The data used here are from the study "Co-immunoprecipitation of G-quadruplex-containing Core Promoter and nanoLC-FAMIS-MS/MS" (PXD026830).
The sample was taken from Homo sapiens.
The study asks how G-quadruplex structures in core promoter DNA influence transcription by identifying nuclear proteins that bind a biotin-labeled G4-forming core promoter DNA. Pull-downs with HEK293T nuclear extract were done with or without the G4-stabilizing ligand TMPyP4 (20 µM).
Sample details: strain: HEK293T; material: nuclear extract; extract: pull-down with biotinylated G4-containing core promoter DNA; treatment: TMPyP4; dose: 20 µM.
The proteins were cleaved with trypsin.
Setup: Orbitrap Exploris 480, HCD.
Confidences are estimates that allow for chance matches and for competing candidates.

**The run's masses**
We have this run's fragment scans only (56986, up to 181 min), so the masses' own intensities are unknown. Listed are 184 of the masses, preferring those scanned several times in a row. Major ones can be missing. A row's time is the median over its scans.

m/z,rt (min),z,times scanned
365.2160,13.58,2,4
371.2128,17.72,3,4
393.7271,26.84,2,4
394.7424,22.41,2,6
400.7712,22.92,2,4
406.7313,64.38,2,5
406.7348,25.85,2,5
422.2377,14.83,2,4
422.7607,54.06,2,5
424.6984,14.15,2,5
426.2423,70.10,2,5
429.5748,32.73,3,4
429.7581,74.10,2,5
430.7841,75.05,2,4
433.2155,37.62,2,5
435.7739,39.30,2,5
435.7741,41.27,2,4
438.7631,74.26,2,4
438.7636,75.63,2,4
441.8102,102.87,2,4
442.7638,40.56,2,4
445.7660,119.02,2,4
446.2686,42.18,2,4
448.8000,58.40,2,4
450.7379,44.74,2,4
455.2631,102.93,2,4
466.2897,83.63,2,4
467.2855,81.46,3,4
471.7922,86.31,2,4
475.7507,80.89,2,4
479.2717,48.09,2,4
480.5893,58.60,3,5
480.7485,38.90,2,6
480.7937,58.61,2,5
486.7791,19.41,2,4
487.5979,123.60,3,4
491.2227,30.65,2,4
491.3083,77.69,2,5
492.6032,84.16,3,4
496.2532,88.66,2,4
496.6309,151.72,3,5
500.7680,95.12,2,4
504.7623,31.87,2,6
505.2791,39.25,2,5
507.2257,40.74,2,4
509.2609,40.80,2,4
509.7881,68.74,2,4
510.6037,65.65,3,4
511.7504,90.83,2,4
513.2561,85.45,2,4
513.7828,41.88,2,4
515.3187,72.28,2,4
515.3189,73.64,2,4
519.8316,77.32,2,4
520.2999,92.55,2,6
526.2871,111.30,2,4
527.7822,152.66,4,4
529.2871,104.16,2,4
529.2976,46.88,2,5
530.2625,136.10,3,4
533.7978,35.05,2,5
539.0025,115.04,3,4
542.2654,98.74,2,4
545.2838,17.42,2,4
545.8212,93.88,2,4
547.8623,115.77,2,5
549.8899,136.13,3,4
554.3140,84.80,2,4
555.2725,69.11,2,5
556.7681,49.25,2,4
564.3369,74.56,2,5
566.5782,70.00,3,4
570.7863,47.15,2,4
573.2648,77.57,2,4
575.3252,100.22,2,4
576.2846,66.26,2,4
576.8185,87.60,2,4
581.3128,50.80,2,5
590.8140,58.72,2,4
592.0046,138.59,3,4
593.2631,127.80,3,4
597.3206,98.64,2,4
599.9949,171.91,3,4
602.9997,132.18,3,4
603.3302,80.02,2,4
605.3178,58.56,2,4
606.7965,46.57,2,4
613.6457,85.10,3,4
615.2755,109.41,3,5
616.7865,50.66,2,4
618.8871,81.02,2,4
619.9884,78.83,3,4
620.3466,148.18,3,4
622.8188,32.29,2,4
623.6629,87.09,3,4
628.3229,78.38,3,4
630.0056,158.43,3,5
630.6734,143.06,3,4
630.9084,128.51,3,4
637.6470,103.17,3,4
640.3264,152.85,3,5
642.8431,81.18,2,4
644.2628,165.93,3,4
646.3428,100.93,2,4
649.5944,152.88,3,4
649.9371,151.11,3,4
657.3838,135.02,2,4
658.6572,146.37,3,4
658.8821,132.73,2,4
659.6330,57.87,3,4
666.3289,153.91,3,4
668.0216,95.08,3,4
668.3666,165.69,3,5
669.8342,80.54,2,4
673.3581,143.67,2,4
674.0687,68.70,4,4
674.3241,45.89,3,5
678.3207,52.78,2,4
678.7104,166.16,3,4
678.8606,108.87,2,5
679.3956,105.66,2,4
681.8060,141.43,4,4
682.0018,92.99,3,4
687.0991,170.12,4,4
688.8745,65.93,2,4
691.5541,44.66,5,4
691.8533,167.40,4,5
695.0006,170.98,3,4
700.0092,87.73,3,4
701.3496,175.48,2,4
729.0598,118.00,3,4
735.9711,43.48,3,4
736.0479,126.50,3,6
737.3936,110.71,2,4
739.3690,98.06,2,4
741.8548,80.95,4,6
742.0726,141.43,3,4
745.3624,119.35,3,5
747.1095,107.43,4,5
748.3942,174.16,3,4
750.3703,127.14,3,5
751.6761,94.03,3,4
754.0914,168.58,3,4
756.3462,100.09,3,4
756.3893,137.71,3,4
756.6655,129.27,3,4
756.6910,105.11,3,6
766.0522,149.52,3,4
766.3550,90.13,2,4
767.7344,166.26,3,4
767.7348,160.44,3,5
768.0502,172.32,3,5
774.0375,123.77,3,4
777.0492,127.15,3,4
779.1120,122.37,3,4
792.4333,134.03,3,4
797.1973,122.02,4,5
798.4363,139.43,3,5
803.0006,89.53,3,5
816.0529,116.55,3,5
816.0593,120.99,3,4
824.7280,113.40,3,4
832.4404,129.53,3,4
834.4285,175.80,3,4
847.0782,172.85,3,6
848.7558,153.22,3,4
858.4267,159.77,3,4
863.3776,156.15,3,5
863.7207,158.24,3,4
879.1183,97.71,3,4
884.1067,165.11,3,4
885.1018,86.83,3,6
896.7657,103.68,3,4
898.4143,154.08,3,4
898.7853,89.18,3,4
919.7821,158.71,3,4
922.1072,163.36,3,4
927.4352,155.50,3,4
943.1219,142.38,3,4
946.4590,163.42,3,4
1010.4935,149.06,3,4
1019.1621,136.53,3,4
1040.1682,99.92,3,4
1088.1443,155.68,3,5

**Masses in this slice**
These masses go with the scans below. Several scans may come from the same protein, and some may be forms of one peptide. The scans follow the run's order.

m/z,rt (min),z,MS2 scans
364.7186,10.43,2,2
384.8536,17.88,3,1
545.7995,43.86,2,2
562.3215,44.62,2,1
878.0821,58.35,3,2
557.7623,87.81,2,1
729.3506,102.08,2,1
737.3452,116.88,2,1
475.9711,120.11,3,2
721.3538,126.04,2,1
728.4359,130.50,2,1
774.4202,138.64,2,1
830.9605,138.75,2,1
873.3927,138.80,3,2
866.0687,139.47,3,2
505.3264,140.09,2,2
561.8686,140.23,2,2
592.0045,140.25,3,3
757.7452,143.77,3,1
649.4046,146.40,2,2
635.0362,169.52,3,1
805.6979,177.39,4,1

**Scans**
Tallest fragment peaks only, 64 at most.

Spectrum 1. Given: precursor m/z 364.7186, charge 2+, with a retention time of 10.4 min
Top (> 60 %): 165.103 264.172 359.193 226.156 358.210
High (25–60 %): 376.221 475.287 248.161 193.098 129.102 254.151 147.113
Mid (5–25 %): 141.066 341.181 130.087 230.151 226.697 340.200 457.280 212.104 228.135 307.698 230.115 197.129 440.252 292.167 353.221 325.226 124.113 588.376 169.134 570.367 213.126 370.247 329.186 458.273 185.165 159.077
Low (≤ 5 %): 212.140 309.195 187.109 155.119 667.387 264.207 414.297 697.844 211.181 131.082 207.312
Rank 1: GTLVQT(-h2o)K (prob. 0.65); else GT(-h2o)LVQTK (prob. 0.15); else other (prob. 0.20)
The site of the modification is ambiguous.
Source protein: Histone H1.4 (H1-4, P10412) (or a close relative), if the peptide is right
Fragments explained for the leading candidate:
y3	358.210
y1-18	129.102
b3-18	254.151
y1	147.113
b2-18	141.066
y3-17	341.181
y1-17	130.087
y2	230.151
y3-18	340.200
y4	457.280
y4-17	440.252
b4-18	353.221
y5	570.367
y2-17	213.126
b2	159.077
y2-18	212.140
a2	131.082

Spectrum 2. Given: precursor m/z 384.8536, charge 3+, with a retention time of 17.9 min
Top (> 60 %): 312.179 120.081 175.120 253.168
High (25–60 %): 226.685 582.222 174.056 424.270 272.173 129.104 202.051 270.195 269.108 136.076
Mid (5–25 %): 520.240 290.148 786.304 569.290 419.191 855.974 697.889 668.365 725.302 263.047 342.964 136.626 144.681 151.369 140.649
Rank 1: LRPGFM(diox)EDR (prob. 0.90)
Source protein: DBIRD complex subunit ZNF326 (ZNF326, Q5BKZ1)
Peaks accounted for:
immonium F	120.081
y1	175.120
b2-17	253.168
y4	582.222
b4	424.270
b2	270.195
y8^2	520.240
y2	290.148
y3	419.191

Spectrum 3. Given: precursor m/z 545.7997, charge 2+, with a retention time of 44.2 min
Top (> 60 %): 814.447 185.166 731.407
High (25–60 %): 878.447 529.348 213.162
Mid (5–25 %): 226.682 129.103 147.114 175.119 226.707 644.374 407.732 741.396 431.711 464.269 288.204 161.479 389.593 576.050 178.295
Rank 1: VIM(ox)SDLQIR (prob. 0.99)
Source protein: Bromodomain adjacent to zinc finger domain protein 2A (BAZ2A, Q9UIF9)
Peaks accounted for:
y7-64	814.447
a2	185.166
y6	731.407
y7	878.447
y4	529.348
b2	213.162
y1	175.119
y5	644.374
y2	288.204

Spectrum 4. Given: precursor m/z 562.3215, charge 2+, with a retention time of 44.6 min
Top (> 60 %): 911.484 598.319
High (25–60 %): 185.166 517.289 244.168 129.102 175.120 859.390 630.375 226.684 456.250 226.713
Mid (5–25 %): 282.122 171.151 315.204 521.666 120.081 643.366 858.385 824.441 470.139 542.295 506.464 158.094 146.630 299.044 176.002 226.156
Rank 1: VISGHLGWVR (prob. 0.90)
Source protein: Pleiotropic regulator 1 (PLRG1, O43660)
Peaks accounted for:
y8	911.484
a2	185.166
y4	517.289
y1	175.120
y5	630.375
y8^2	456.250
int SGH	282.122
y7	824.441
y1-17	158.094

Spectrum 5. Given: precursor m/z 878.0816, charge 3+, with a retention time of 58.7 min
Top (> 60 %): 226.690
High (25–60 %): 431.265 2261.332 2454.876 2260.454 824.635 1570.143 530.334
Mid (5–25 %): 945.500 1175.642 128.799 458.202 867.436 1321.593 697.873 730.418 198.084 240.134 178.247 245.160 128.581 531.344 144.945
Rank 1: (pyro)-QKPM(ox)NVGLSETQNGGM(ox)SQEAVGNIK (prob. 0.90)
Source protein: ATP-dependent RNA helicase DDX18 (DDX18, Q9NVP1)
Peaks accounted for:
y4	431.265
y5	530.334
y9	945.500
b8	867.436
y7	730.418
b2	240.134

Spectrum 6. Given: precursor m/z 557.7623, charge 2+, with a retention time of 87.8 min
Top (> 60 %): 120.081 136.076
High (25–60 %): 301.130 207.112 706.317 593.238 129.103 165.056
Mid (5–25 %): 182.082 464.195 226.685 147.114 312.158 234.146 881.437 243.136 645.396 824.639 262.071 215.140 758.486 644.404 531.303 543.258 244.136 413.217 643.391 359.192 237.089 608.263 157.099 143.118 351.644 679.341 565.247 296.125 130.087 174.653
Rank 1: YHYELLNY (prob. 0.99)
Source protein: ATP-dependent RNA helicase DDX18 (DDX18, Q9NVP1)
Peaks accounted for:
immonium Y	136.076
b2	301.130
b5	706.317
b4	593.238
y1	182.082
b3	464.195
int HYEL	543.258
y2	296.125

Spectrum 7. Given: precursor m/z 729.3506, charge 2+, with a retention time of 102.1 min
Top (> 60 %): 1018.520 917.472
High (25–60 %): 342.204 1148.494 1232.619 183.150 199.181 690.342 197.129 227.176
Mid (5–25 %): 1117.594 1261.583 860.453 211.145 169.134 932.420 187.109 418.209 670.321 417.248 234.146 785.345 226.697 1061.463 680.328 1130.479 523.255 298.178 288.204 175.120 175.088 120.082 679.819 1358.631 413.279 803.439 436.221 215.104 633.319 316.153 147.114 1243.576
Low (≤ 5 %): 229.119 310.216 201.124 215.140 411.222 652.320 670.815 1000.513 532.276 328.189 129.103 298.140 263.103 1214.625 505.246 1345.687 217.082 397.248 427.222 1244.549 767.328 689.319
Rank 1: VPLSEFDFSW(ox)SK (prob. 0.90)
Source protein: ATP-dependent RNA helicase DDX18 (DDX18, Q9NVP1)
Peaks accounted for:
y9	1148.494
b2	197.129
y10	1261.583
a2	169.134
y7	932.420
y3-18	418.209
y5	670.321
y2	234.146
y6	785.345
y8	1061.463
y9-18	1130.479
y4	523.255
int PLS	298.178
immonium F	120.082
y11^2	679.819
y11	1358.631
y3	436.221
y1	147.114
y10-18	1243.576
b3	310.216
y5-18	652.320
y11-18^2	670.815
y1-18	129.103
y4-18	505.246
b4	397.248
int PLSE	427.222
y10-17	1244.549
int PLSEFD	689.319

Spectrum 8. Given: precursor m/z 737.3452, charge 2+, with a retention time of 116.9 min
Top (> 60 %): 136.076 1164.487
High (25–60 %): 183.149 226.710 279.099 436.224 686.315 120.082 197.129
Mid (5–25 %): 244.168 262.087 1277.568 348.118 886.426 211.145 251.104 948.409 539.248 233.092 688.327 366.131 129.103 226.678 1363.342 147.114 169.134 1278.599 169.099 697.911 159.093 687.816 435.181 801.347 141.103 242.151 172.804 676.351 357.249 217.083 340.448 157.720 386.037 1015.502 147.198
Relative to scan 7, this peptide measures about 15.99 Da heavier. Shared peaks include that scan's b2 and y1. Shifted by that mass: that scan's y4 to 539.248, y5 to 686.315, y6 to 801.347, y7 to 948.409, y9 to 1164.487.
Rank 1: VPLSEFDFSW(diox)SK (prob. 0.85); else other (prob. 0.15)
Source protein: ATP-dependent RNA helicase DDX18 (DDX18, Q9NVP1)
Peaks accounted for:
y9	1164.487
y5	686.315
immonium F	120.082
b2	197.129
y10	1277.568
y7	948.409
y4	539.248
y1-18	129.103
y1	147.114
a2	169.134
immonium W	159.093
y11^2	687.816
y3-17	435.181
y6	801.347

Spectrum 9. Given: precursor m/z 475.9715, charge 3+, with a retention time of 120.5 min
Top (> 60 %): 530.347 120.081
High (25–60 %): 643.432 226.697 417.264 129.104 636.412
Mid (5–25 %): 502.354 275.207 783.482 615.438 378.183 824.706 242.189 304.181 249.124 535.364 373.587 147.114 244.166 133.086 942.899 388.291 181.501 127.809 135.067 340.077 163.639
Rank 1: RFLLLFTFLKK (prob. 0.99)
Source protein: ATP-dependent RNA helicase DDX18 (DDX18, Q9NVP1)
Peaks accounted for:
b4	530.347
immonium F	120.081
b5	643.432
b3	417.264
y1-18	129.104
y5	636.412
a4	502.354
y2	275.207
y6	783.482
a5	615.438
int LK	242.189
b2	304.181
int FT	249.124
y4	535.364
y1	147.114
y3	388.291

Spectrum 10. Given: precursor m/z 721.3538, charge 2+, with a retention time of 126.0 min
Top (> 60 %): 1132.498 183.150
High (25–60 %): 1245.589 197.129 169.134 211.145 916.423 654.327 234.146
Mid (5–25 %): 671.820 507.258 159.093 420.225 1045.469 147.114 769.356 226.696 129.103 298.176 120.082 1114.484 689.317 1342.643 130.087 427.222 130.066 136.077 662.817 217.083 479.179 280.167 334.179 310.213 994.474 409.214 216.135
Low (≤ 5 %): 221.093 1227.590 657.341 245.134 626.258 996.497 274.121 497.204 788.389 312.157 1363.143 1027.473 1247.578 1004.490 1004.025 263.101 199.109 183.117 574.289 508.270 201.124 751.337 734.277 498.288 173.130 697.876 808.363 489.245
Compared with scan 7, the neutral mass is about 15.99 Da lighter. The peaks in common include that scan's b2, b3, y1 and y2. Shifted by that mass: scan 7's y3 to 420.225, y4 to 507.258, y5 to 654.327, y6 to 769.356, y7 to 916.423.
Rank 1: VPLSEFDFSWSK (prob. 0.99)
Source protein: ATP-dependent RNA helicase DDX18 (DDX18, Q9NVP1)
Peaks accounted for:
y9	1132.498
int PL-28	183.150
y10	1245.589
b2	197.129
a2	169.134
int PL	211.145
y7	916.423
y5	654.327
y2	234.146
y11^2	671.820
y4	507.258
immonium W	159.093
y3	420.225
y8	1045.469
y1	147.114
y6	769.356
y1-18	129.103
int PLS	298.176
immonium F	120.082
y9-18	1114.484
int PLSEFD	689.317
y11	1342.643
y1-17	130.087
int PLSE	427.222
y11-18^2	662.817
int SE	217.083
int SEFD	479.179
int PLS-18	280.167
b3	310.213
y2-18	216.135
int SW	274.121
int FDFS	497.204
b7	788.389
int FD	263.101
int PLSEF	574.289
int LS	201.124
y6-18	751.337
int LS-28	173.130
y4-18	489.245

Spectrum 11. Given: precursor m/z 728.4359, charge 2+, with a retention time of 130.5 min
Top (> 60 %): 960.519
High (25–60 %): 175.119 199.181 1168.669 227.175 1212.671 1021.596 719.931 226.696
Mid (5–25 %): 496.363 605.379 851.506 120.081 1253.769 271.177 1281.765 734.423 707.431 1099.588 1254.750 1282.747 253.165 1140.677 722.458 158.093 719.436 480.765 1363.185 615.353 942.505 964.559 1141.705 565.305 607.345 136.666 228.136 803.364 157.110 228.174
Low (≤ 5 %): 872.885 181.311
Rank 1: LILRPEELGFLR (prob. 0.99)
Source protein: ATP-dependent RNA helicase DDX18 (DDX18, Q9NVP1)
Peaks accounted for:
y8	960.519
y1	175.119
a2	199.181
b10	1168.669
b2	227.175
y10-17	1212.671
b9	1021.596
parent-17^2	719.931
b4	496.363
y5	605.379
b7	851.506
immonium F	120.081
a11	1253.769
y2-17	271.177
b11	1281.765
y6	734.423
y9-17	1099.588
a10	1140.677
b6	722.458
y1-17	158.093
parent-18^2	719.436
y8^2	480.765
y10^2	615.353
y8-18	942.505
y1-18	157.110

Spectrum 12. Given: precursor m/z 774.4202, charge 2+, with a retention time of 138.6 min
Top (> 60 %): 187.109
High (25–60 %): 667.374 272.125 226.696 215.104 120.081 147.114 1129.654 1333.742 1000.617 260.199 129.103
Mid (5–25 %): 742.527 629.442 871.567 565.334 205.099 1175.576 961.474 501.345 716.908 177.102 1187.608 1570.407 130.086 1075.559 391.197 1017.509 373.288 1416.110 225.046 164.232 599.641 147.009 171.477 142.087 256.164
Rank 1: DVGFEEELKQIIK (prob. 0.99)
Source protein: ATP-dependent RNA helicase DDX18 (DDX18, Q9NVP1)
Peaks accounted for:
a2	187.109
y11^2	667.374
b3	272.125
b2	215.104
immonium F	120.081
y1	147.114
y9	1129.654
y11	1333.742
y8	1000.617
y2	260.199
y1-18	129.103
y6	742.527
y5	629.442
y7	871.567
y9^2	565.334
int GF	205.099
b10	1175.576
y4	501.345
y12^2	716.908
int GF-28	177.102
y1-17	130.086
y3	373.288

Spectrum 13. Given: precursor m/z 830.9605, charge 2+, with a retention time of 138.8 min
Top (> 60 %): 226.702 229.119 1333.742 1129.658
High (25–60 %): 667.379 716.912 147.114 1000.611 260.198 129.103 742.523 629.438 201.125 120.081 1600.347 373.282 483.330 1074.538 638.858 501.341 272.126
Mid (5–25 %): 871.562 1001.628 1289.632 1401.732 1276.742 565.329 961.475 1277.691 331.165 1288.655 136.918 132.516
Compared with scan 12, the neutral mass is about 113.08 Da heavier. Shared peaks include that scan's y6, y7, y8, y9, y9^2, y11, y11^2 and y12^2. Shifted by that mass: that scan's b10 to 1288.655 (b11 here).
Rank 1: LDVGFEEELKQIIK (prob. 0.99)
Source protein: ATP-dependent RNA helicase DDX18 (DDX18, Q9NVP1)
Peaks accounted for:
b2	229.119
y11	1333.742
y9	1129.658
y11^2	667.379
y12^2	716.912
y1	147.114
y8	1000.611
y2	260.198
y1-18	129.103
y6	742.523
y5	629.438
a2	201.125
immonium F	120.081
y3	373.282
y4-18	483.330
y10^2	638.858
y4	501.341
int DVG	272.126
y7	871.562
b12	1401.732
y9^2	565.329
b11	1288.655

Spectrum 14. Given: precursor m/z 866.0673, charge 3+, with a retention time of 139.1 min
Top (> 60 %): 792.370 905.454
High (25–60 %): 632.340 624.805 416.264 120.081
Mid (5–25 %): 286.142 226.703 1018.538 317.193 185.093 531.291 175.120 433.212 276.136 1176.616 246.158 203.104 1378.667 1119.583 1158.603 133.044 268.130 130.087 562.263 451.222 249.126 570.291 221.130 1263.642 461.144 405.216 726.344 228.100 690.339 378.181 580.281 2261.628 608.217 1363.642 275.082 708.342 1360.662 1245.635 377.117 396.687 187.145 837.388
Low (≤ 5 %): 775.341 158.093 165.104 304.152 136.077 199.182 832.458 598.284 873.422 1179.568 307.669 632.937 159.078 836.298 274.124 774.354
Rank 1: TTTFFQFC(cam)NADSGTLLC(cam)TDVAAR (prob. 0.99)
Source protein: ATP-dependent RNA helicase DDX18 (DDX18, Q9NVP1)
Peaks accounted for:
y7	792.370
y8	905.454
y6	632.340
y4	416.264
immonium F	120.081
b3-18	286.142
y9	1018.538
y3	317.193
b2-18	185.093
y5	531.291
y1	175.120
b4-18	433.212
int FQ	276.136
y11	1176.616
y2	246.158
b2	203.104
y13	1378.667
y10	1119.583
y11-18	1158.603
immonium C(cam)	133.044
b4	451.222
int TF	249.126
a5	570.291
int TF-28	221.130
y12	1263.642
int C(cam)NAD	461.144
b6	726.344
b5-18	580.281
int C(cam)N	275.082
b6-18	708.342
y13-18	1360.662
y12-18	1245.635
int C(cam)TD	377.117
y7^2	396.687
y7-17	775.341
y1-17	158.093
b3	304.152
b5	598.284
b7	873.422
y6-18^2	307.669
int GT	159.078
int LC(cam)	274.124
y7-18	774.354

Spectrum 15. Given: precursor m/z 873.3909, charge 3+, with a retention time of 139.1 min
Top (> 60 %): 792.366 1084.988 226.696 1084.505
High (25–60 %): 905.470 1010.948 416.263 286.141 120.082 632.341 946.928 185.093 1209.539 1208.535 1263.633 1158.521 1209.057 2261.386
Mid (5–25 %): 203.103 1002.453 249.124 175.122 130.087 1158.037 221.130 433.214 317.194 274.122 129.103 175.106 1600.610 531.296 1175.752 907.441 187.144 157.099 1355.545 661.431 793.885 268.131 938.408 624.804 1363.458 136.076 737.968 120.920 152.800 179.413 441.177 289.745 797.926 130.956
Against scan 14, the neutral mass is about 21.97 Da heavier. The peaks in common include scan 14's b2, y1, y3, y4, y5, y6, y7 and y12.
Rank 1: TTTFFQFC(cam)NADSGTLLC(cam)TDVAAR, carrying a sodium ion in place of a proton (+21.982 Da) at an undetermined site (prob. 0.90)
Source protein: ATP-dependent RNA helicase DDX18 (DDX18, Q9NVP1)
Peaks accounted for:
y7	792.366
y18^2	1010.948
y4	416.263
b3-18	286.141
immonium F	120.082
y6	632.341
y17^2	946.928
b2-18	185.093
y21^2	1208.535
y12	1263.633
b2	203.103
int TF	249.124
y1	175.122
int TF-28	221.130
b4-18	433.214
y3	317.194
int LC(cam)	274.122
a2	175.106
b14	1600.610
y5	531.296
b11	1355.545
y17-17^2	938.408

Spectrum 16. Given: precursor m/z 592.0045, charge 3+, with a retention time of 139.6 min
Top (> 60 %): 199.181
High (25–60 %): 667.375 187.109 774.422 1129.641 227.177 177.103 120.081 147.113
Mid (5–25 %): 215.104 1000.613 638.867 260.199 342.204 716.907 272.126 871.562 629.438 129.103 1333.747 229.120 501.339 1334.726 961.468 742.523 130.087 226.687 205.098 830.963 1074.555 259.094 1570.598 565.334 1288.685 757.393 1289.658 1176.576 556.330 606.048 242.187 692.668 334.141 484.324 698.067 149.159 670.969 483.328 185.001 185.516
Against scan 13, this peptide measures about 113.09 Da heavier. Shared peaks include that scan's y7, y8, y9, y9^2, y10^2, y11, y11^2 and y12^2. Shifted by that mass: that scan's b2 to 342.204 (b3 here).
Rank 1: ILDVGFEEELKQIIK (prob. 0.99)
Source protein: ATP-dependent RNA helicase DDX18 (DDX18, Q9NVP1)
Peaks accounted for:
a2	199.181
y11^2	667.375
int DV-28	187.109
y13^2	774.422
y9	1129.641
b2	227.177
int GF-28	177.103
immonium F	120.081
y1	147.113
int DV	215.104
y8	1000.613
y10^2	638.867
y2	260.199
b3	342.204
y12^2	716.907
int DVG	272.126
y7	871.562
y5	629.438
y1-18	129.103
y11	1333.747
int LD	229.120
y4	501.339
y6	742.523
y1-17	130.087
int GF	205.098
y14^2	830.963
int EE	259.094
y9^2	565.334
y9-18^2	556.330
y2-18	242.187
int GFE	334.141
y4-17	484.324
y4-18	483.328

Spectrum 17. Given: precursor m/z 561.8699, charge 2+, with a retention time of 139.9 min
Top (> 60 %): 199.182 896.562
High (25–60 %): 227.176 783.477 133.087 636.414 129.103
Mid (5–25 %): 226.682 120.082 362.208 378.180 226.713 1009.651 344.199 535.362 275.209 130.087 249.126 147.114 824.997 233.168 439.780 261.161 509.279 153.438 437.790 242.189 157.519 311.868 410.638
Against scan 9, this peptide measures about 303.17 Da lighter. The peaks in common include scan 9's y1, y2, y4, y5 and y6. Shifted by that mass: that scan's b4 to 227.176 (b2 here).
Rank 1: LLLFTFLKK (prob. 0.99)
Source protein: ATP-dependent RNA helicase DDX18 (DDX18, Q9NVP1)
Peaks accounted for:
a2	199.182
y7	896.562
b2	227.176
y6	783.477
y5	636.414
y1-18	129.103
immonium F	120.082
int LFT	362.208
y8	1009.651
int LFT-18	344.199
y4	535.362
y2	275.209
y1-17	130.087
int FT	249.126
y1	147.114
y7-18^2	439.780
int LF	261.161
int LFTF	509.279
int LK	242.189

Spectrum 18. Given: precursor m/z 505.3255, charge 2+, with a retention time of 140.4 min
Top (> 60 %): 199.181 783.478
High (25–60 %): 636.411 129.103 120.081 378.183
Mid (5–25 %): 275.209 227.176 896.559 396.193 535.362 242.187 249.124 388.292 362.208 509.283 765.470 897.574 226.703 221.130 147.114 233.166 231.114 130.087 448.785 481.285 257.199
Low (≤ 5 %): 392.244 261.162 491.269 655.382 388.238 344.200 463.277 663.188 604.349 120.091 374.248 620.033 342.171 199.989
Against scan 17, the neutral mass is about 113.09 Da lighter. The peaks in common include that scan's b2, y1, y2, y4, y5, y6 and y7.
Rank 1: LLFTFLKK (prob. 0.99)
Source protein: ATP-dependent RNA helicase DDX18 (DDX18, Q9NVP1)
Peaks accounted for:
a2	199.181
y6	783.478
y5	636.411
y1-18	129.103
immonium F	120.081
int FTF-18	378.183
y2	275.209
b2	227.176
y7	896.559
int FTF	396.193
y4	535.362
int LK	242.187
int FT	249.124
y3	388.292
int LFT	362.208
y6-18	765.470
int FT-28	221.130
y1	147.114
int LF-28	233.166
int FT-18	231.114
y1-17	130.087
y7^2	448.785
y2-18	257.199
y6^2	392.244
int LF	261.162
int LFT-18	344.200
b5-18	604.349
b3	374.248

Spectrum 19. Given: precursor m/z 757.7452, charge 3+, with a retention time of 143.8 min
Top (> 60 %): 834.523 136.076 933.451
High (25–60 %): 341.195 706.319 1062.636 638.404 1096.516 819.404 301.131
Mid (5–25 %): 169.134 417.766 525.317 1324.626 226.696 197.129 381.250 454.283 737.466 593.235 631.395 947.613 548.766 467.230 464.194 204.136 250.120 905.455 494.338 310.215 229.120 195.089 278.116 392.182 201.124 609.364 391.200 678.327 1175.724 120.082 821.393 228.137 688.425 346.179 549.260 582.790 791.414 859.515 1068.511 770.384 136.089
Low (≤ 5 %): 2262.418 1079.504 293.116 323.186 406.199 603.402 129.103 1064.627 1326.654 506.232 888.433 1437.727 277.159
Against scan 6, this peptide measures about 1156.70 Da heavier. Shared peaks include scan 6's b2, b3, b4 and b5.
Rank 1: YHYELLNYIDLPVLAIHGK (prob. 0.99)
Source protein: ATP-dependent RNA helicase DDX18 (DDX18, Q9NVP1)
Peaks accounted for:
y8	834.523
immonium Y	136.076
b7	933.451
y3	341.195
b5	706.319
y10	1062.636
y6	638.404
b8	1096.516
b6	819.404
b2	301.131
int PV-28	169.134
y8^2	417.766
y5	525.317
b10	1324.626
int PV	197.129
int PVLA	381.250
y4	454.283
y7	737.466
b4	593.235
int PVLAIH	631.395
y9	947.613
b8^2	548.766
b7^2	467.230
b3	464.194
y2	204.136
int NY-28	250.120
a7	905.455
int PVLAI	494.338
int LPV	310.215
int ID	229.120
int HG	195.089
int NY	278.116
int YID	392.182
int ID-28	201.124
int LNY	391.200
a5	678.327
y11	1175.724
int LN	228.137
a6	791.414
b8-17	1079.504
int YE	293.116
y3-18	323.186
int YEL	406.199
y1-18	129.103
b11	1437.727
int YI	277.159

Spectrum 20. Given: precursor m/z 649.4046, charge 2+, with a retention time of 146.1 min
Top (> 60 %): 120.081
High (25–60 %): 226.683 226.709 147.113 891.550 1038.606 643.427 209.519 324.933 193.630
Rank 1: RFLLLFTFLK (prob. 0.90)
Source protein: ATP-dependent RNA helicase DDX18 (DDX18, Q9NVP1)
Peaks accounted for:
immonium F	120.081
y1	147.113
b7	891.550
b8	1038.606
b5	643.427

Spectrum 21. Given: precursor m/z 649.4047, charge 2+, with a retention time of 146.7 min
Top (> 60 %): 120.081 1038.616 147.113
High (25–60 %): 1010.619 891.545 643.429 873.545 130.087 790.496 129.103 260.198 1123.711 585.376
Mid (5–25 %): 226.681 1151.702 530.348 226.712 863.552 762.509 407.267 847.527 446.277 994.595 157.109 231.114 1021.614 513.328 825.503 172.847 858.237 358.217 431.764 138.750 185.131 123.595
Same precursor as scan 20. Recurring here: that scan's b5, b7, b8 and y1.
Rank 1: RFLLLFTFLK (prob. 0.99)
Source protein: ATP-dependent RNA helicase DDX18 (DDX18, Q9NVP1)
Peaks accounted for:
immonium F	120.081
b8	1038.616
y1	147.113
a8	1010.619
b7	891.545
b5	643.429
b7-18	873.545
y1-17	130.087
b6	790.496
y1-18	129.103
y2	260.198
a9	1123.711
b9	1151.702
b4	530.348
y7-18	863.552
a6	762.509
y3	407.267
b7^2	446.277

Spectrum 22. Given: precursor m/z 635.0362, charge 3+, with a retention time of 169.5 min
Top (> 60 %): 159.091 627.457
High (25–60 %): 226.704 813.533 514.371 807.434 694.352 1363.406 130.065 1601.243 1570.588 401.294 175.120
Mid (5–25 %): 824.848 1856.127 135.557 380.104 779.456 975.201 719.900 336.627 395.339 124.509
Rank 1: IQLHSDLPWWLILIR (prob. 0.99)
Source protein: Phosphatidylinositide phosphatase SAC2 (INPP5F, Q9Y2H2)
Peaks accounted for:
immonium W	159.091
y5	627.457
y6	813.533
y4	514.371
b7	807.434
b6	694.352
y3	401.294
y1	175.120

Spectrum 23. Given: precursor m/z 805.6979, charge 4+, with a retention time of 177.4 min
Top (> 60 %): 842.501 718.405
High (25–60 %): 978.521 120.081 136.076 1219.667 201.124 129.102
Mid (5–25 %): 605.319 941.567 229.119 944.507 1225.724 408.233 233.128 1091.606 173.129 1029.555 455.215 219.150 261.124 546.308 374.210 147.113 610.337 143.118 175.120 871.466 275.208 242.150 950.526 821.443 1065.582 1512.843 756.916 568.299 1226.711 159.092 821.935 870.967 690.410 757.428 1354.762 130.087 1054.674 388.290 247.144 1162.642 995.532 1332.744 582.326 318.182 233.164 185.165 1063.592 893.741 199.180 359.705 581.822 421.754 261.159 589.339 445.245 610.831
Rank 1: RYWVLPYLAGIFVEGTEGNLVPEEVIKK (prob. 0.90)
Source protein: Bromodomain adjacent to zinc finger domain protein 2A (BAZ2A, Q9UIF9)
Peaks accounted for:
y7	842.501
b5	718.405
b7	978.521
immonium F	120.081
immonium Y	136.076
b10	1219.667
int VE-28	201.124
y1-18	129.102
b4	605.319
y8	941.567
int VE	229.119
y17^2	944.507
y11	1225.724
b6^2	408.233
int PY-28	233.128
b8	1091.606
y19^2	1029.555
int VPEE	455.215
int FV-28	219.150
int PY	261.124
b8^2	546.308
int LPY	374.210
y1	147.113
b10^2	610.337
y16^2 isotope	871.466
y2	275.208
int LAG	242.150
a7	950.526
y15^2	821.443
y14	1512.843
y14^2	756.916
int PEEVI	568.299
immonium W	159.092
y16^2	870.967
a5	690.410
y12	1354.762
y1-17	130.087
y3	388.290
int FV	247.144
b9	1162.642
b11	1332.744
b9^2 isotope	582.326
int GIF	318.182
int IF-28	233.164
b5^2	359.705
b9^2	581.822
y7^2	421.754
int IF	261.159
int PYLA	445.245

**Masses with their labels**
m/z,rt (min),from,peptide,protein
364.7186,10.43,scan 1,GTLVQT(-h2o)K (uncertain),"H1-4 (or a close relative), if the peptide is right"
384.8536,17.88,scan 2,LRPGFM(diox)EDR,ZNF326
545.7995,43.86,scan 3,VIM(ox)SDLQIR,BAZ2A
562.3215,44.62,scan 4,VISGHLGWVR,PLRG1
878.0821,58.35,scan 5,(pyro)-QKPM(ox)NVGLSETQNGGM(ox)SQEAVGNIK,DDX18
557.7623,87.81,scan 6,YHYELLNY,DDX18
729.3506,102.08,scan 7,VPLSEFDFSW(ox)SK,DDX18
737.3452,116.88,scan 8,VPLSEFDFSW(diox)SK,DDX18
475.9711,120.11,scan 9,RFLLLFTFLKK,DDX18
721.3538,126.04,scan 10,VPLSEFDFSWSK,DDX18
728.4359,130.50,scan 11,LILRPEELGFLR,DDX18
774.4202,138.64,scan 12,DVGFEEELKQIIK,DDX18
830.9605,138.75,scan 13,LDVGFEEELKQIIK,DDX18
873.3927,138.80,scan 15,TTTFFQFC(cam)NADSGTLLC(cam)TDVAAR with a sodium ion in place of a proton (+21.982 Da); the site is not settled,DDX18
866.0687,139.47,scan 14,TTTFFQFC(cam)NADSGTLLC(cam)TDVAAR,DDX18
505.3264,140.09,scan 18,LLFTFLKK,DDX18
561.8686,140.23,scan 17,LLLFTFLKK,DDX18
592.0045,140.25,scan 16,ILDVGFEEELKQIIK,DDX18
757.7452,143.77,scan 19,YHYELLNYIDLPVLAIHGK,DDX18
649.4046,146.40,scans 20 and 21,RFLLLFTFLK,DDX18
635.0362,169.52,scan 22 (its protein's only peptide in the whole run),IQLHSDLPWWLILIR,INPP5F (rests on one peptide)
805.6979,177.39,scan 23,RYWVLPYLAGIFVEGTEGNLVPEEVIKK,BAZ2A

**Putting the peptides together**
- Scans 3 and 23: 2 peptides of Bromodomain adjacent to zinc finger domain protein 2A (BAZ2A, Q9UIF9). These scans cover residues 1124-1151 and 1528-1536 of its 1905 residues.
- Scans 5, 6, 7, 8, 9, 10, 11, 12, 13, 14, 15, 16, 17, 18, 19, 20 and 21: 13 peptides of ATP-dependent RNA helicase DDX18 (DDX18, Q9NVP1). These scans cover residues 58-82, 338-352, 412-422, 440-458, 465-487, 528-539 and 546-557 of its 670 residues.